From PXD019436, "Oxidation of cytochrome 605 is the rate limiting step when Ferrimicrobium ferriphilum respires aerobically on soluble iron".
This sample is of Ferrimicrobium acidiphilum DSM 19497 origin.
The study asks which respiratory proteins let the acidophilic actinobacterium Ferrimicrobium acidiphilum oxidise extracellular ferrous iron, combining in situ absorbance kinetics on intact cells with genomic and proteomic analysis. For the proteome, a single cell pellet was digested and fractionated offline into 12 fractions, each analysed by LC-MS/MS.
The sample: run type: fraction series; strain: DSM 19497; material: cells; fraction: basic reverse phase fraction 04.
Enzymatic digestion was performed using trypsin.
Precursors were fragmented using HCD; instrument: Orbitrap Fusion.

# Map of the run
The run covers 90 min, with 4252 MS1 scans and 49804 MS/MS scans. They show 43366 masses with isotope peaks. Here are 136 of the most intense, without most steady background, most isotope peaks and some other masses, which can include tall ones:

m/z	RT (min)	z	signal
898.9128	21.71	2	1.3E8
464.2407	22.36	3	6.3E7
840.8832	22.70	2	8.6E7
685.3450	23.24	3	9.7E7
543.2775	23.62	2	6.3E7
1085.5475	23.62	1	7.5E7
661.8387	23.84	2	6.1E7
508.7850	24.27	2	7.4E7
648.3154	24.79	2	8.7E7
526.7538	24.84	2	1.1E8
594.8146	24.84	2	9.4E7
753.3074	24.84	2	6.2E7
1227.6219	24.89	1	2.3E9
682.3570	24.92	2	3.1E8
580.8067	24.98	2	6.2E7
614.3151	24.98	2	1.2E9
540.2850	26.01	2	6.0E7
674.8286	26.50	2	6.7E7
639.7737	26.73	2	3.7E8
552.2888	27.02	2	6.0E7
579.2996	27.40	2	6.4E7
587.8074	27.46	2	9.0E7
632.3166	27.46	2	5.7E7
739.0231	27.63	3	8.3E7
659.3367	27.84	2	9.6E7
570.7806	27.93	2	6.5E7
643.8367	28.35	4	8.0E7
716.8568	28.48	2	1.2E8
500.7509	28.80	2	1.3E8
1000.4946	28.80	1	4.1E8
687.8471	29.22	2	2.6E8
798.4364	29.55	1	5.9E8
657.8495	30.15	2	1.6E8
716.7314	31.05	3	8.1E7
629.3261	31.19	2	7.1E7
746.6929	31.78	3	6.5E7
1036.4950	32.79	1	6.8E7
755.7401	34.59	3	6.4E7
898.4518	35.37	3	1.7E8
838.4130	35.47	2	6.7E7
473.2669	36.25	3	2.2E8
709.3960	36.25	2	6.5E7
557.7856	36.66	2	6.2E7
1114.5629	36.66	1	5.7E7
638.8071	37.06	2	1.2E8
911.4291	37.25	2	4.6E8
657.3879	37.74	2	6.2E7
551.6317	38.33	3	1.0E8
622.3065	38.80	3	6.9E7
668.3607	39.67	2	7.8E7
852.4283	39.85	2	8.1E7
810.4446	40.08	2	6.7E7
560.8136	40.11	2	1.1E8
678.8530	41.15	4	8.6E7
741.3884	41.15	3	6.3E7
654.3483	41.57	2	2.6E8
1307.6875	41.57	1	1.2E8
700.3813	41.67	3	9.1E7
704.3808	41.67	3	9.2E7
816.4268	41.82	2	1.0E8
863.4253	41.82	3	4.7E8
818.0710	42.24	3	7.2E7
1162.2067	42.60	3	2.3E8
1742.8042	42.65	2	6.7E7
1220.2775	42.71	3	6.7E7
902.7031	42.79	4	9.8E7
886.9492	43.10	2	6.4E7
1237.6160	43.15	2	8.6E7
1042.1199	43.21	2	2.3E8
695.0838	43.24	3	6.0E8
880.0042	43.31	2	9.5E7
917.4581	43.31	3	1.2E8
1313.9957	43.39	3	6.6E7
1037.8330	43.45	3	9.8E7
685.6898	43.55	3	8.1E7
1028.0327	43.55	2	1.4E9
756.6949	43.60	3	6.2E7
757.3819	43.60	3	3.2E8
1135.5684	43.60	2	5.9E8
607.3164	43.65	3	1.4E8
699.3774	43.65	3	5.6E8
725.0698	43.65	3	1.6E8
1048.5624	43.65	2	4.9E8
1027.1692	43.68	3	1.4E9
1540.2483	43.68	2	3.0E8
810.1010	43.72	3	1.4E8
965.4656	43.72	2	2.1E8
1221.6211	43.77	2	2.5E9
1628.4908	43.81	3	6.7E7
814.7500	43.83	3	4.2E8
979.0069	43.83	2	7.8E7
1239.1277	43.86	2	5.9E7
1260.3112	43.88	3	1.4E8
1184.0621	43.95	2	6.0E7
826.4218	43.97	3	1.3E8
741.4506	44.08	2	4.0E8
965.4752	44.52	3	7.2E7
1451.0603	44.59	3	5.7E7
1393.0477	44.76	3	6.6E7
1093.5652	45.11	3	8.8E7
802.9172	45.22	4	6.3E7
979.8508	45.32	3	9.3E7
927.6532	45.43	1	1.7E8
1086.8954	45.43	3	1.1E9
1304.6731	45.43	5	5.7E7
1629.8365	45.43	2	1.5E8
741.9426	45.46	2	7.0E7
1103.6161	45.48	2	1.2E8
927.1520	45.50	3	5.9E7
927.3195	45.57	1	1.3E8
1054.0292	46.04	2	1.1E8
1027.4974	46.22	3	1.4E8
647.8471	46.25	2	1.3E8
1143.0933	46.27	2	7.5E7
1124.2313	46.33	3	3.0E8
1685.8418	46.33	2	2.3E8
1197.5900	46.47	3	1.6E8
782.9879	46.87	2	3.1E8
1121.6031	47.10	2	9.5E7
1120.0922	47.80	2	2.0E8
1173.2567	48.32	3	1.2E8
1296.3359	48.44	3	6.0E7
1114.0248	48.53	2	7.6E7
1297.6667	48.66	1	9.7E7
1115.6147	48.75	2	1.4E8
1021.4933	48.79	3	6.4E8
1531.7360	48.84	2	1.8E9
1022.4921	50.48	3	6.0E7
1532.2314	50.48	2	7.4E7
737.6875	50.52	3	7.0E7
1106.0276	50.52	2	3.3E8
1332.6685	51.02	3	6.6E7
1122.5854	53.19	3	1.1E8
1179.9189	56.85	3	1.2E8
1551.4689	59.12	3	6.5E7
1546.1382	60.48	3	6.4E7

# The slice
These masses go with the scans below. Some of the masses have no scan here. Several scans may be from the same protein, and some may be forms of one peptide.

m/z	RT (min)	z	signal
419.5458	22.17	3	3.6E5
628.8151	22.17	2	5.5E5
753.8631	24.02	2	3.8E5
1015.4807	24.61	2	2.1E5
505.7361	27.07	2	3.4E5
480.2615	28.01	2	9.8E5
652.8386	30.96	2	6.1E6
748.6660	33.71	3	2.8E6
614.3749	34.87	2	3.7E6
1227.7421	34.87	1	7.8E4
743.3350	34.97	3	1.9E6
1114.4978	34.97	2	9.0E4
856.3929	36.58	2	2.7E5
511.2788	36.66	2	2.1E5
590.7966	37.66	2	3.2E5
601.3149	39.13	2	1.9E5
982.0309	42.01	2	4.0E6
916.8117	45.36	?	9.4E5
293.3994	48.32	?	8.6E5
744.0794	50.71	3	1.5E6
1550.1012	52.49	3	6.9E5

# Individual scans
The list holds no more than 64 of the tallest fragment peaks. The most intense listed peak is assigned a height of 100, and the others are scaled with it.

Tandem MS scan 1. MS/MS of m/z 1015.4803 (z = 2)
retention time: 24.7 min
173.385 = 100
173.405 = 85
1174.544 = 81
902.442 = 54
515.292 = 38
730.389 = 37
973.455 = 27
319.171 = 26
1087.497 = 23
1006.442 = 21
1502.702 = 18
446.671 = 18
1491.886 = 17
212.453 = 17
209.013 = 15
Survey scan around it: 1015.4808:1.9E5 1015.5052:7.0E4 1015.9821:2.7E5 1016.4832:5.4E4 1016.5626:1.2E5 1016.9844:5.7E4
Top hit: DIVSNNNVSNAGN(+0.98)GGTPVSGR - 90%
Annotated peaks:
ion	m/z
y(3) +SGR	319.17
y(5) +PV	515.29
y(8) +GGT	730.39
y(10) +GN(+0.98)	902.44
y(11) +A	973.46
y(12) +N	1087.50
y(13) +S	1174.54

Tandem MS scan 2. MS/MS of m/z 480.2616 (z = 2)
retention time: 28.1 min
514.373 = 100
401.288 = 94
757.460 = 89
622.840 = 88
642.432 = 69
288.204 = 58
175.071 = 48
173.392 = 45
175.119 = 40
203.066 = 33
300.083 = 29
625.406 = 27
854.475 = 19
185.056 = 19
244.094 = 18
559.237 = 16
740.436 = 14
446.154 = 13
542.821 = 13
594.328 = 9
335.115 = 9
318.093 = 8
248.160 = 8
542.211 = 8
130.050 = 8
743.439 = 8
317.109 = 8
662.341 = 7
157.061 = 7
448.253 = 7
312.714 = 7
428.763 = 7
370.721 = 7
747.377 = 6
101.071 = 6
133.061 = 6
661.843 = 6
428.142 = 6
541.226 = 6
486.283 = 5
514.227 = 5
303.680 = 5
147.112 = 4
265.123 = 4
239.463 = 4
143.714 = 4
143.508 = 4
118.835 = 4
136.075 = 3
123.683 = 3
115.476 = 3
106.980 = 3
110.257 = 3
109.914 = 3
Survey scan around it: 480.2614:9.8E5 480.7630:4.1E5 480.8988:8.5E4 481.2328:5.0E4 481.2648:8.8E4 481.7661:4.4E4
Top hit: DSDQLIIR - 99%
Annotated peaks:
ion	m/z
y(1) +R	175.12
y(2) +I	288.20
y(3) +I	401.29
y(4) +L	514.37
y(5) +Q	642.43
y(6) +D	757.46
b(2) +DS	203.07
b(3) +D	318.09
b(4) +Q	446.15
b(5) +L	559.24
y(5)-NH3	625.41
y(6)-NH3	740.44
y(6)-NH3++	370.72
b(2)-H2O	185.06
b(3)-H2O	300.08
b(4)-H2O	428.14
b(5)-H2O	541.23
b(5)-NH3	542.21
a(2)	175.07
int DQ	244.09
imm(Q)	101.07

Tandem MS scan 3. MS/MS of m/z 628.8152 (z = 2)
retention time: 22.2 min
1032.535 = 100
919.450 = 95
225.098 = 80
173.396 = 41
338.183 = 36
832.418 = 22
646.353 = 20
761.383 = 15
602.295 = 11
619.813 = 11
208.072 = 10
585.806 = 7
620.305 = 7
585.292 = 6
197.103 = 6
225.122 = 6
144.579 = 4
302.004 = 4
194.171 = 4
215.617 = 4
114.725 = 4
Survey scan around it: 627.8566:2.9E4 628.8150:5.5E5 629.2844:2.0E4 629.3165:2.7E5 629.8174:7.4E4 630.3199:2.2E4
Top hit: SHLSADASEIAR - 99%
Annotated peaks:
ion	m/z
y(6)	646.35
y(7) +D	761.38
y(8) +A	832.42
y(9) +S	919.45
y(10) +L	1032.54
b(2) +SH	225.10
b(3) +L	338.18
a(2)	197.10
p-H2O++	619.81
p-NH3++	620.31

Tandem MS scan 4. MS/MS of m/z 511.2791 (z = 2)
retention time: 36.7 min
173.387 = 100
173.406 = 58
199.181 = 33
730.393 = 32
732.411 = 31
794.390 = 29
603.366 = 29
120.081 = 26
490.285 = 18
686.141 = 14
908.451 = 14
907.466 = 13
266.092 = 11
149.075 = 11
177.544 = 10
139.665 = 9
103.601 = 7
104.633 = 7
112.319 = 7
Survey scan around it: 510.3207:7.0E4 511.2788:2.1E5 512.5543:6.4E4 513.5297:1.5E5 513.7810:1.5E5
Top hit: AAFELIMAR - 90%
Annotated peaks:
ion	m/z
y(4)	490.29
y(5) +L	603.37
y(6) +E	732.41
imm(F)	120.08

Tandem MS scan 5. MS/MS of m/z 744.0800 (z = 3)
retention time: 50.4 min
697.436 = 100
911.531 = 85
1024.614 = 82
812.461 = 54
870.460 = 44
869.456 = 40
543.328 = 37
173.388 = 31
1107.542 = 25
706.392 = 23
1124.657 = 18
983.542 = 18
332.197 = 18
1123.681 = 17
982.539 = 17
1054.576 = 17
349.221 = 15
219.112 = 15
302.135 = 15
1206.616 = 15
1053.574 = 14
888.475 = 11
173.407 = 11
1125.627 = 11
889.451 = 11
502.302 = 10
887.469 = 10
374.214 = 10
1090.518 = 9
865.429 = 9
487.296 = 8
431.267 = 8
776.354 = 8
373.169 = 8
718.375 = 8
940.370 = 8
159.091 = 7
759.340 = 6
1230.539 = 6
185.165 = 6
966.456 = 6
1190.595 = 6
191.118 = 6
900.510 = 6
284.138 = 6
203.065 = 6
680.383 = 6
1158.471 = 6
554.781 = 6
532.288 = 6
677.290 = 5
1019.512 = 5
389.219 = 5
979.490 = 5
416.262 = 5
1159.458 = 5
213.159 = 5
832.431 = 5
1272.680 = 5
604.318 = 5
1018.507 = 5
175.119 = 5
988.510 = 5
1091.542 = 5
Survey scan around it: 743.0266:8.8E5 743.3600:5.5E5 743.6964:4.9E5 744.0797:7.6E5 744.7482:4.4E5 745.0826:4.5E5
Top hit: FAIVASEFNQVIVDPLLAGAR - 99%
Annotated peaks:
ion	m/z
y(1) +R	175.12
y(4) +AGA	374.21
y(5) +L	487.30
y(7) +PL	697.44
y(7)++	349.22
y(8) +D	812.46
y(9) +V	911.53
y(10) +I	1024.61
y(11) +V	1123.68
b(2) +FA	219.11
b(3) +I	332.20
b(4) +V	431.27
b(5) +A	502.30
b(7) +SE	718.38
b(9) +FN	979.49
b(10) +Q	1107.54
b(11) +V	1206.62
b(10)-NH3	1090.52
a(2)	191.12
int IV-CO	185.17
int IV	213.16

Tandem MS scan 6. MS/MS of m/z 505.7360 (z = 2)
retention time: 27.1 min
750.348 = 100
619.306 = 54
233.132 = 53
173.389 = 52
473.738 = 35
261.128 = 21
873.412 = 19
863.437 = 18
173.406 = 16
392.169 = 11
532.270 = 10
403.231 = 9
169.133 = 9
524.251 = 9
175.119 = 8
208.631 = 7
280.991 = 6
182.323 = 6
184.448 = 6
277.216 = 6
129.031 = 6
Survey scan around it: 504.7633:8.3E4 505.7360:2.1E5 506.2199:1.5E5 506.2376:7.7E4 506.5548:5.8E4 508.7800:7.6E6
Top hit: M(+15.99)LMSELN(+0.98)R - 95%
Annotated peaks:
ion	m/z
y(1) +R	175.12
y(3) +LN(+0.98)	403.23
y(4) +E	532.27
y(5) +S	619.31
y(6) +M	750.35
y(7) +L	863.44
b(2) +M(+15.99)L	261.13
b(3) +M	392.17
a(2)	233.13
p-CH4SO++	473.74

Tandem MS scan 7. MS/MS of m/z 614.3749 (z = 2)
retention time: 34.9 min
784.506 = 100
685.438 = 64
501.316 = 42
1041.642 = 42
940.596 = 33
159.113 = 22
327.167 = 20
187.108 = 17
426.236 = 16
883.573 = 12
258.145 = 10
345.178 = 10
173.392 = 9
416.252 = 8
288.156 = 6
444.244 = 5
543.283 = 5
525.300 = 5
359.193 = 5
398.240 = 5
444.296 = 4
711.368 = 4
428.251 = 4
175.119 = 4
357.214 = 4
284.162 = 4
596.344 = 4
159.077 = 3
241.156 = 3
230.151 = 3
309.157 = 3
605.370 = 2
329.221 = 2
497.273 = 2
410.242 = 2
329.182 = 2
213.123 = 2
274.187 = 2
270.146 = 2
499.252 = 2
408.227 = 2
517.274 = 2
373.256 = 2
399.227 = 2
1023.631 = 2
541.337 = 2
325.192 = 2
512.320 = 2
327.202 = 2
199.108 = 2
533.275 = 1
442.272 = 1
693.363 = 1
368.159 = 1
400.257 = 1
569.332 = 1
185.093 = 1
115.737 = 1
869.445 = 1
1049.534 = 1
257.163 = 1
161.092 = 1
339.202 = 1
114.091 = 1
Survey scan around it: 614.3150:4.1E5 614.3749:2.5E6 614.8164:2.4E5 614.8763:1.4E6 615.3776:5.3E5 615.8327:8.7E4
Top hit: SVTGVVALGAVVR - 99%
Annotated peaks:
ion	m/z
y(1) +R	175.12
y(2) +V	274.19
y(3) +V	373.26
y(4) +A	444.30
y(5) +G	501.32
y(7) +AL	685.44
y(8) +V	784.51
y(9) +V	883.57
y(10) +G	940.60
y(11) +T	1041.64
b(2) +SV	187.11
b(3) +T	288.16
b(4) +G	345.18
b(5) +V	444.24
y(2)-NH3	257.16
y(11)-H2O	1023.63
y(11)-H2O++	512.32
b(3)-H2O	270.15
b(4)-H2O	327.17
b(5)-H2O	426.24
b(6)-H2O	525.30
b(7)-H2O	596.34
a(2)	159.11
a(5)	416.25
p-H2O++	605.37
int TG	159.08
int VTG	258.15
int GVVA	327.20
int VTGV	357.21

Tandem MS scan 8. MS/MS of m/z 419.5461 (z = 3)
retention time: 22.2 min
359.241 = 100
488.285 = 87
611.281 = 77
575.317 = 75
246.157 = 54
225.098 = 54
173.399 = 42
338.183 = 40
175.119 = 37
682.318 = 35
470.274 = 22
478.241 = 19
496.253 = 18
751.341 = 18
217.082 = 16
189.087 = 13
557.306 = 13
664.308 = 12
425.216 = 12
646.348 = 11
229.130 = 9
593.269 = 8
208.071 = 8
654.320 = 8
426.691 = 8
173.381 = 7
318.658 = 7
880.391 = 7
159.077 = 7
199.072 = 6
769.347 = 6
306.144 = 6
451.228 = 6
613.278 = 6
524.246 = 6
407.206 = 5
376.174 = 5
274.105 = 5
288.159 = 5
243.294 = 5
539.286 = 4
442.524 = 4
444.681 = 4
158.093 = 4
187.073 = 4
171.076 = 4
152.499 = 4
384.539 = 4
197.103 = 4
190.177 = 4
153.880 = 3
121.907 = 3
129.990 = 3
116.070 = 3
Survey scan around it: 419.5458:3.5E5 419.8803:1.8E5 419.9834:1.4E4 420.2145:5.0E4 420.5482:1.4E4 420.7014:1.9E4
Same neutral mass as scan 3, at another charge and at about the same time. The peaks in common include that scan's b(2), b(3) and y(6).
Top hit: SHLSADASEIAR - 99%
Annotated peaks:
ion	m/z
y(1) +R	175.12
y(2) +A	246.16
y(3) +I	359.24
y(4) +E	488.29
y(5) +S	575.32
y(5)++	288.16
y(6) +A	646.35
b(2) +SH	225.10
b(3) +L	338.18
b(4) +S	425.22
b(5) +A	496.25
b(6) +D	611.28
b(6)++	306.14
b(7) +A	682.32
b(8) +S	769.35
y(1)-NH3	158.09
y(2)-NH3	229.13
y(4)-H2O	470.27
y(5)-H2O	557.31
y(9)-H2O++	451.23
b(4)-H2O	407.21
b(5)-H2O	478.24
b(6)-H2O	593.27
b(7)-H2O	664.31
b(8)-H2O	751.34
b(8)-H2O++	376.17
b(9)-H2O	880.39
a(2)	197.10
a(7)	654.32
int SA	159.08
int AD	187.07
int SE-CO	189.09
int SE-H2O	199.07
int SE	217.08
int SAD	274.11

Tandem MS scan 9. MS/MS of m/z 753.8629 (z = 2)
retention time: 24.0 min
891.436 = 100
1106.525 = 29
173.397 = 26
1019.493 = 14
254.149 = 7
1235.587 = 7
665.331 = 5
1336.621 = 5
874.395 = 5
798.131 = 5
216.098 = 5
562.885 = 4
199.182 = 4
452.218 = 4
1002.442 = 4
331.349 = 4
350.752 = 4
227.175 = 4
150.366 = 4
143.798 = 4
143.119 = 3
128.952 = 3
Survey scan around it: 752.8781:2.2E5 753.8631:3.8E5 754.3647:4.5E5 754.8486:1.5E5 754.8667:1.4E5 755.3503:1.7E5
Top hit: GLTESQPENNVYR - 99%
Annotated peaks:
ion	m/z
y(5)	665.33
y(7) +PE	891.44
y(8) +Q	1019.49
y(9) +S	1106.53
y(11) +TE	1336.62
b(3)-H2O	254.15
a(2)	143.12
int SQ	216.10

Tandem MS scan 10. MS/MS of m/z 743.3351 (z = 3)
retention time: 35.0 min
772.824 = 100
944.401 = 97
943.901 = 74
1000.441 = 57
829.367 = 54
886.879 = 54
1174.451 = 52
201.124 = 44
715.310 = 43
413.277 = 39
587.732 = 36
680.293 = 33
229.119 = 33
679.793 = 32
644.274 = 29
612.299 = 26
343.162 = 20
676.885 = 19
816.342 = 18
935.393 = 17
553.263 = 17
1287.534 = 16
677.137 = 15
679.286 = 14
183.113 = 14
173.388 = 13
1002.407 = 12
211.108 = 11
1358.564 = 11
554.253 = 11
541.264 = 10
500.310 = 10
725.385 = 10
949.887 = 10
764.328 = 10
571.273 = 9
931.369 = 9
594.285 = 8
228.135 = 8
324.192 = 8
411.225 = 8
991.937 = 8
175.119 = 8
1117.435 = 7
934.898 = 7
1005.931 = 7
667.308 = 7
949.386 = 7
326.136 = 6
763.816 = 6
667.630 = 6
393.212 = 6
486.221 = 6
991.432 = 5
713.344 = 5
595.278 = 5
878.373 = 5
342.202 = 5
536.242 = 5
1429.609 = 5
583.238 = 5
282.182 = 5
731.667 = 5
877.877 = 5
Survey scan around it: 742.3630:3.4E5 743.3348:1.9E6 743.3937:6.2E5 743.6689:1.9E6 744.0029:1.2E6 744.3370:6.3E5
Top hit: EVLNDLDAAIGDADHGSNMDR - 99%
Annotated peaks:
ion	m/z
y(1) +R	175.12
y(6)	679.29
y(7) +H	816.34
y(8) +D	931.37
y(9) +A	1002.41
y(10) +D	1117.44
y(11) +G	1174.45
y(11)++	587.73
y(12) +I	1287.53
y(12)++	644.27
y(13)++ +A	679.79
y(14) +A	1429.61
y(14)++	715.31
y(15)++ +D	772.82
y(16)++ +L	829.37
y(17)++ +D	886.88
y(18)++ +N	943.90
y(19)++ +L	1000.44
b(2) +EV	229.12
b(3) +L	342.20
b(5) +ND	571.27
y(15)-H2O++	763.82
y(17)-H2O++	877.88
y(17)-NH3++	878.37
y(18)-H2O++	934.90
y(18)-NH3++	935.39
y(19)-H2O++	991.43
y(19)-NH3++	991.94
b(2)-H2O	211.11
b(3)-H2O	324.19
b(5)-H2O	553.26
a(2)	201.12
int LN	228.14
int LND	343.16
y(13)++ iso1	680.29
y(18)++ iso1	944.40

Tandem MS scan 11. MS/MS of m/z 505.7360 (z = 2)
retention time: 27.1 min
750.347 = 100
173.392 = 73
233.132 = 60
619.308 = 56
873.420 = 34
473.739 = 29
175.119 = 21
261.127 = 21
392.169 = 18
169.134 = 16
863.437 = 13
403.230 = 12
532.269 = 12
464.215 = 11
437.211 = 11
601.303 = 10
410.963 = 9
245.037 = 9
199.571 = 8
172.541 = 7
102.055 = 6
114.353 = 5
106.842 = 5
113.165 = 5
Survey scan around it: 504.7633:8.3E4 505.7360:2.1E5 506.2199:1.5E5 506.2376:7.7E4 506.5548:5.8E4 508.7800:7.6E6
The same precursor as scan 6 and at about the same time. Shared peaks include scan 6's b(2), b(3), y(1), y(3), y(4), y(5), y(6) and y(7).
Top hit: M(+15.99)LMSELN(+0.98)R - 98%
Annotated peaks:
ion	m/z
y(1) +R	175.12
y(3) +LN(+0.98)	403.23
y(4) +E	532.27
y(5) +S	619.31
y(6) +M	750.35
y(7) +L	863.44
b(2) +M(+15.99)L	261.13
b(3) +M	392.17
y(5)-H2O	601.30
a(2)	233.13
p-CH4SO++	473.74
imm(E)	102.06

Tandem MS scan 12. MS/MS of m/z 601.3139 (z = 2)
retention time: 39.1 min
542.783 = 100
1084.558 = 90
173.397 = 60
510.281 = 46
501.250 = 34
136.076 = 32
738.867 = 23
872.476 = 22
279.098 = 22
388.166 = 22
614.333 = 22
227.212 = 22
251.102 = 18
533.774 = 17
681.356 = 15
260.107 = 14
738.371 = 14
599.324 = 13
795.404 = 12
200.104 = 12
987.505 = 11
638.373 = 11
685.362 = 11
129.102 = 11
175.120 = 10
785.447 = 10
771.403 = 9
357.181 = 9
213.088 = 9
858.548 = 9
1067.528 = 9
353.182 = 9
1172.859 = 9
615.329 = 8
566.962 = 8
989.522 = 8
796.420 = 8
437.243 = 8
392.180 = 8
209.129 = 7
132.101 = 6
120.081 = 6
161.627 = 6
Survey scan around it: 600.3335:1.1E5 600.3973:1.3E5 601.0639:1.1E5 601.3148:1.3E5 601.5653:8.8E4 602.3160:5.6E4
Top hit: no reliable match

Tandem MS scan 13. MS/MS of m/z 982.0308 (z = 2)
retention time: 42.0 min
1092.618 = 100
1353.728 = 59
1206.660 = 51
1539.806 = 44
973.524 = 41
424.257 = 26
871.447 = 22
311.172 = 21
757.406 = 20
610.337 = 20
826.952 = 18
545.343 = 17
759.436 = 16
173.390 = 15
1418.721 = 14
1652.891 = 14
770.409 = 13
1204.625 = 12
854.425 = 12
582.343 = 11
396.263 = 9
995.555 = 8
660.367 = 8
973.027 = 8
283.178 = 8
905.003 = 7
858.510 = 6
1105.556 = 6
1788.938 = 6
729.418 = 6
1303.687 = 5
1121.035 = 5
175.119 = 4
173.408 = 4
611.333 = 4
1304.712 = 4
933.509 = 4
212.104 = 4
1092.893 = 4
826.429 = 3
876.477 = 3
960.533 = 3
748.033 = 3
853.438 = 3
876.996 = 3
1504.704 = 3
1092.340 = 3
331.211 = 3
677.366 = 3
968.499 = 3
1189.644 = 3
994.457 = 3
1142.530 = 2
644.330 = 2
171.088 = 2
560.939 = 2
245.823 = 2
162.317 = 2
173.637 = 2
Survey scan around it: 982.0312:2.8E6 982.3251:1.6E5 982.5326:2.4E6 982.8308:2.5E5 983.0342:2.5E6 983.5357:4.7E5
Top hit: unknown

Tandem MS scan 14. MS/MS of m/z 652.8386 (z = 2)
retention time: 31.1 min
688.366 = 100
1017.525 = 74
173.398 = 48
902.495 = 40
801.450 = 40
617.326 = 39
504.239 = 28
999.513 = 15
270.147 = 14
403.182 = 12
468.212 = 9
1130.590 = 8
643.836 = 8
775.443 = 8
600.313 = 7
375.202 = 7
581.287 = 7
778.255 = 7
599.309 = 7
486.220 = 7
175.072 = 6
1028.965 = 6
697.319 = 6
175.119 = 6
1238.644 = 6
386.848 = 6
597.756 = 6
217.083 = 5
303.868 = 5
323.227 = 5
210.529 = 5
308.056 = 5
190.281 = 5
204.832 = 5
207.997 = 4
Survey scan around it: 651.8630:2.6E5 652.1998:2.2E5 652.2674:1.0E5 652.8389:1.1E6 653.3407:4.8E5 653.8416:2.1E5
Top hit: SSIDTIAIEAER - 99%
Annotated peaks:
ion	m/z
y(1) +R	175.12
y(3) +AE	375.20
y(6) +AIE	688.37
y(8) +TI	902.50
y(9) +D	1017.53
y(10) +I	1130.59
b(2) +SS	175.07
b(4) +ID	403.18
b(5) +T	504.24
b(6) +I	617.33
b(8) +AI	801.45
y(9)-H2O	999.51
y(11)-H2O++	600.31
b(3)-H2O	270.15
b(5)-H2O	486.22
b(6)-H2O	599.31
p-H2O++	643.84
int DT	217.08

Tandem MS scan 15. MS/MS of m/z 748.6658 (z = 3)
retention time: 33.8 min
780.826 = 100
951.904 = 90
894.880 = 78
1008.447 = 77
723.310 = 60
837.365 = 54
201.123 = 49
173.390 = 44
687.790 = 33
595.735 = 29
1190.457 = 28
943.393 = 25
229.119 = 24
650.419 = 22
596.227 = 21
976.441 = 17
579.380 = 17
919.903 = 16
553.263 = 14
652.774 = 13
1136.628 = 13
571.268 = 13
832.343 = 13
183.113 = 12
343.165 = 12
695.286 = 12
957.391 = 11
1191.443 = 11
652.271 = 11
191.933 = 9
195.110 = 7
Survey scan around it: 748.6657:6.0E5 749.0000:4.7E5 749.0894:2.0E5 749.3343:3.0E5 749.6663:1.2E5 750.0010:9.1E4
Relative to scan 10, the neutral mass is about 15.99 Da heavier. The peaks in common include that scan's b(2) and b(5). Shifted by that mass, divided by the ion's charge: scan 10's y(6) to 695.29, y(7) to 832.34, y(11) to 1190.46, y(11)++ to 595.74, y(12)++ to 652.27.
Top hit: EVLNDLDAAIGDADHGSNM(+15.99)DR - 99%
Annotated peaks:
ion	m/z
y(6)	695.29
y(7) +H	832.34
y(11)	1190.46
y(11)++	595.74
y(12)++ +I	652.27
y(13)++ +A	687.79
y(14)++ +A	723.31
y(15)++ +D	780.83
y(16)++ +L	837.37
y(17)++ +D	894.88
y(18)++ +N	951.90
y(19)++ +L	1008.45
b(2) +EV	229.12
b(5) +LND	571.27
y(18)-CH4SO++	919.90
y(18)-NH3++	943.39
y(19)-CH4SO++	976.44
b(5)-H2O	553.26
a(2)	201.12
int LND	343.17
y(12)++ iso1	652.77

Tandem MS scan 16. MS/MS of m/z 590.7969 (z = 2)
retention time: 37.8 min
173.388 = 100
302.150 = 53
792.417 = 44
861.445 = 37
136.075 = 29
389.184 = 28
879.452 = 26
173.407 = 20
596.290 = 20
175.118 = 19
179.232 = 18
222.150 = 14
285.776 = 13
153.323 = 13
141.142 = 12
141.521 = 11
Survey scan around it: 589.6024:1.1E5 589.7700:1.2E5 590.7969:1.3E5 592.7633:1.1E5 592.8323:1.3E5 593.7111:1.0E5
Top hit: TSGGRHPVSPW - 80%
Annotated peaks:
ion	m/z
y(2) +PW	302.15
y(3) +S	389.18
b(6)	596.29
b(8) +PV	792.42
b(9) +S	879.45
b(9)-H2O	861.45

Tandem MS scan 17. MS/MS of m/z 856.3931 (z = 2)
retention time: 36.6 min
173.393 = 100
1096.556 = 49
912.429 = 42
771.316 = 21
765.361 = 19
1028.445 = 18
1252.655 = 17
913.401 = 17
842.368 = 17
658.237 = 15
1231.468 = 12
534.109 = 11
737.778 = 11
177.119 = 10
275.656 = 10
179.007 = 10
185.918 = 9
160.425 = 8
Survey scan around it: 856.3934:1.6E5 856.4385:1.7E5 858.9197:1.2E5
Compared with scan 10, the neutral mass is about 516.21 Da lighter. Moved by the same mass: scan 10's y(11) to 658.24 (y(7) here), y(12) to 771.32 (y(8) here), y(14) to 913.40 (y(10) here).
Top hit: EVLNDLDAAIGDADHGS - 90%
Annotated peaks:
ion	m/z
y(7)	658.24
y(8) +I	771.32
y(9) +A	842.37
y(10) +A	913.40
y(11) +D	1028.45

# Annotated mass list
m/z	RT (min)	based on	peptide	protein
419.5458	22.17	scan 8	SHLSADASEIAR	scpA2
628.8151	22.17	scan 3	SHLSADASEIAR	scpA2
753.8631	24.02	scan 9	GLTESQPENNVYR	scpA2
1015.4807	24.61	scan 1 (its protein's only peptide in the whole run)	DIVSNNNVSNAGN(+0.98)GGTPVSGR	Right handed beta helix domain-containing protein (A0A0D8FW50) (rests on one peptide)
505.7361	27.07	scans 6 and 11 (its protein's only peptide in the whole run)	M(+15.99)LMSELN(+0.98)R	nqo4 (rests on one peptide)
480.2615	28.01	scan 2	DSDQLIIR	rplB
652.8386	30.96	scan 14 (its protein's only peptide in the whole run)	SSIDTIAIEAER	PAC2 family protein (A0A0D8FWE7) (rests on one peptide)
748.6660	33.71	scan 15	EVLNDLDAAIGDADHGSNM(+15.99)DR	dhaL
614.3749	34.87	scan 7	SVTGVVALGAVVR	ribH
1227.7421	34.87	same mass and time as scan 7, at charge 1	SVTGVVALGAVVR	ribH
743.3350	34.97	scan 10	EVLNDLDAAIGDADHGSNMDR	dhaL
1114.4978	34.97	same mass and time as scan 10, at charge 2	EVLNDLDAAIGDADHGSNMDR	dhaL
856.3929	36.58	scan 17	EVLNDLDAAIGDADHGS	dhaL
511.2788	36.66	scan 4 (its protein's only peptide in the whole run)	AAFELIMAR	gabD2 (rests on one peptide)
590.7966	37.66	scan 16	TSGGRHPVSPW (uncertain)	rplB, if the peptide is right
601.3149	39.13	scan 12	unknown	-
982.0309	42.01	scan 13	unknown	-
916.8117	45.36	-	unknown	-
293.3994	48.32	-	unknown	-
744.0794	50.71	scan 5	FAIVASEFNQVIVDPLLAGAR	ribH
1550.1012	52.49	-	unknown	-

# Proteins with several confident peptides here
- Scans 3, 8 and 9: 2 peptides of Methylmalonyl-CoA mutase (scpA2, A0A0D8FXC8). These scans cover residues 268-280 and 423-434 of its 661 residues.
- Scans 5 and 7: 2 peptides of 6,7-dimethyl-8-ribityllumazine synthase (ribH, A0A0D8FVQ7). These scans cover residues 31-51 and 87-99 of its 172 residues.
- Scans 10, 15 and 17: 2 peptides of PTS-dependent dihydroxyacetone kinase, ADP-binding subunit DhaL (dhaL, A0A0D8FQG5). These scans cover residues 22-42 of its 211 residues.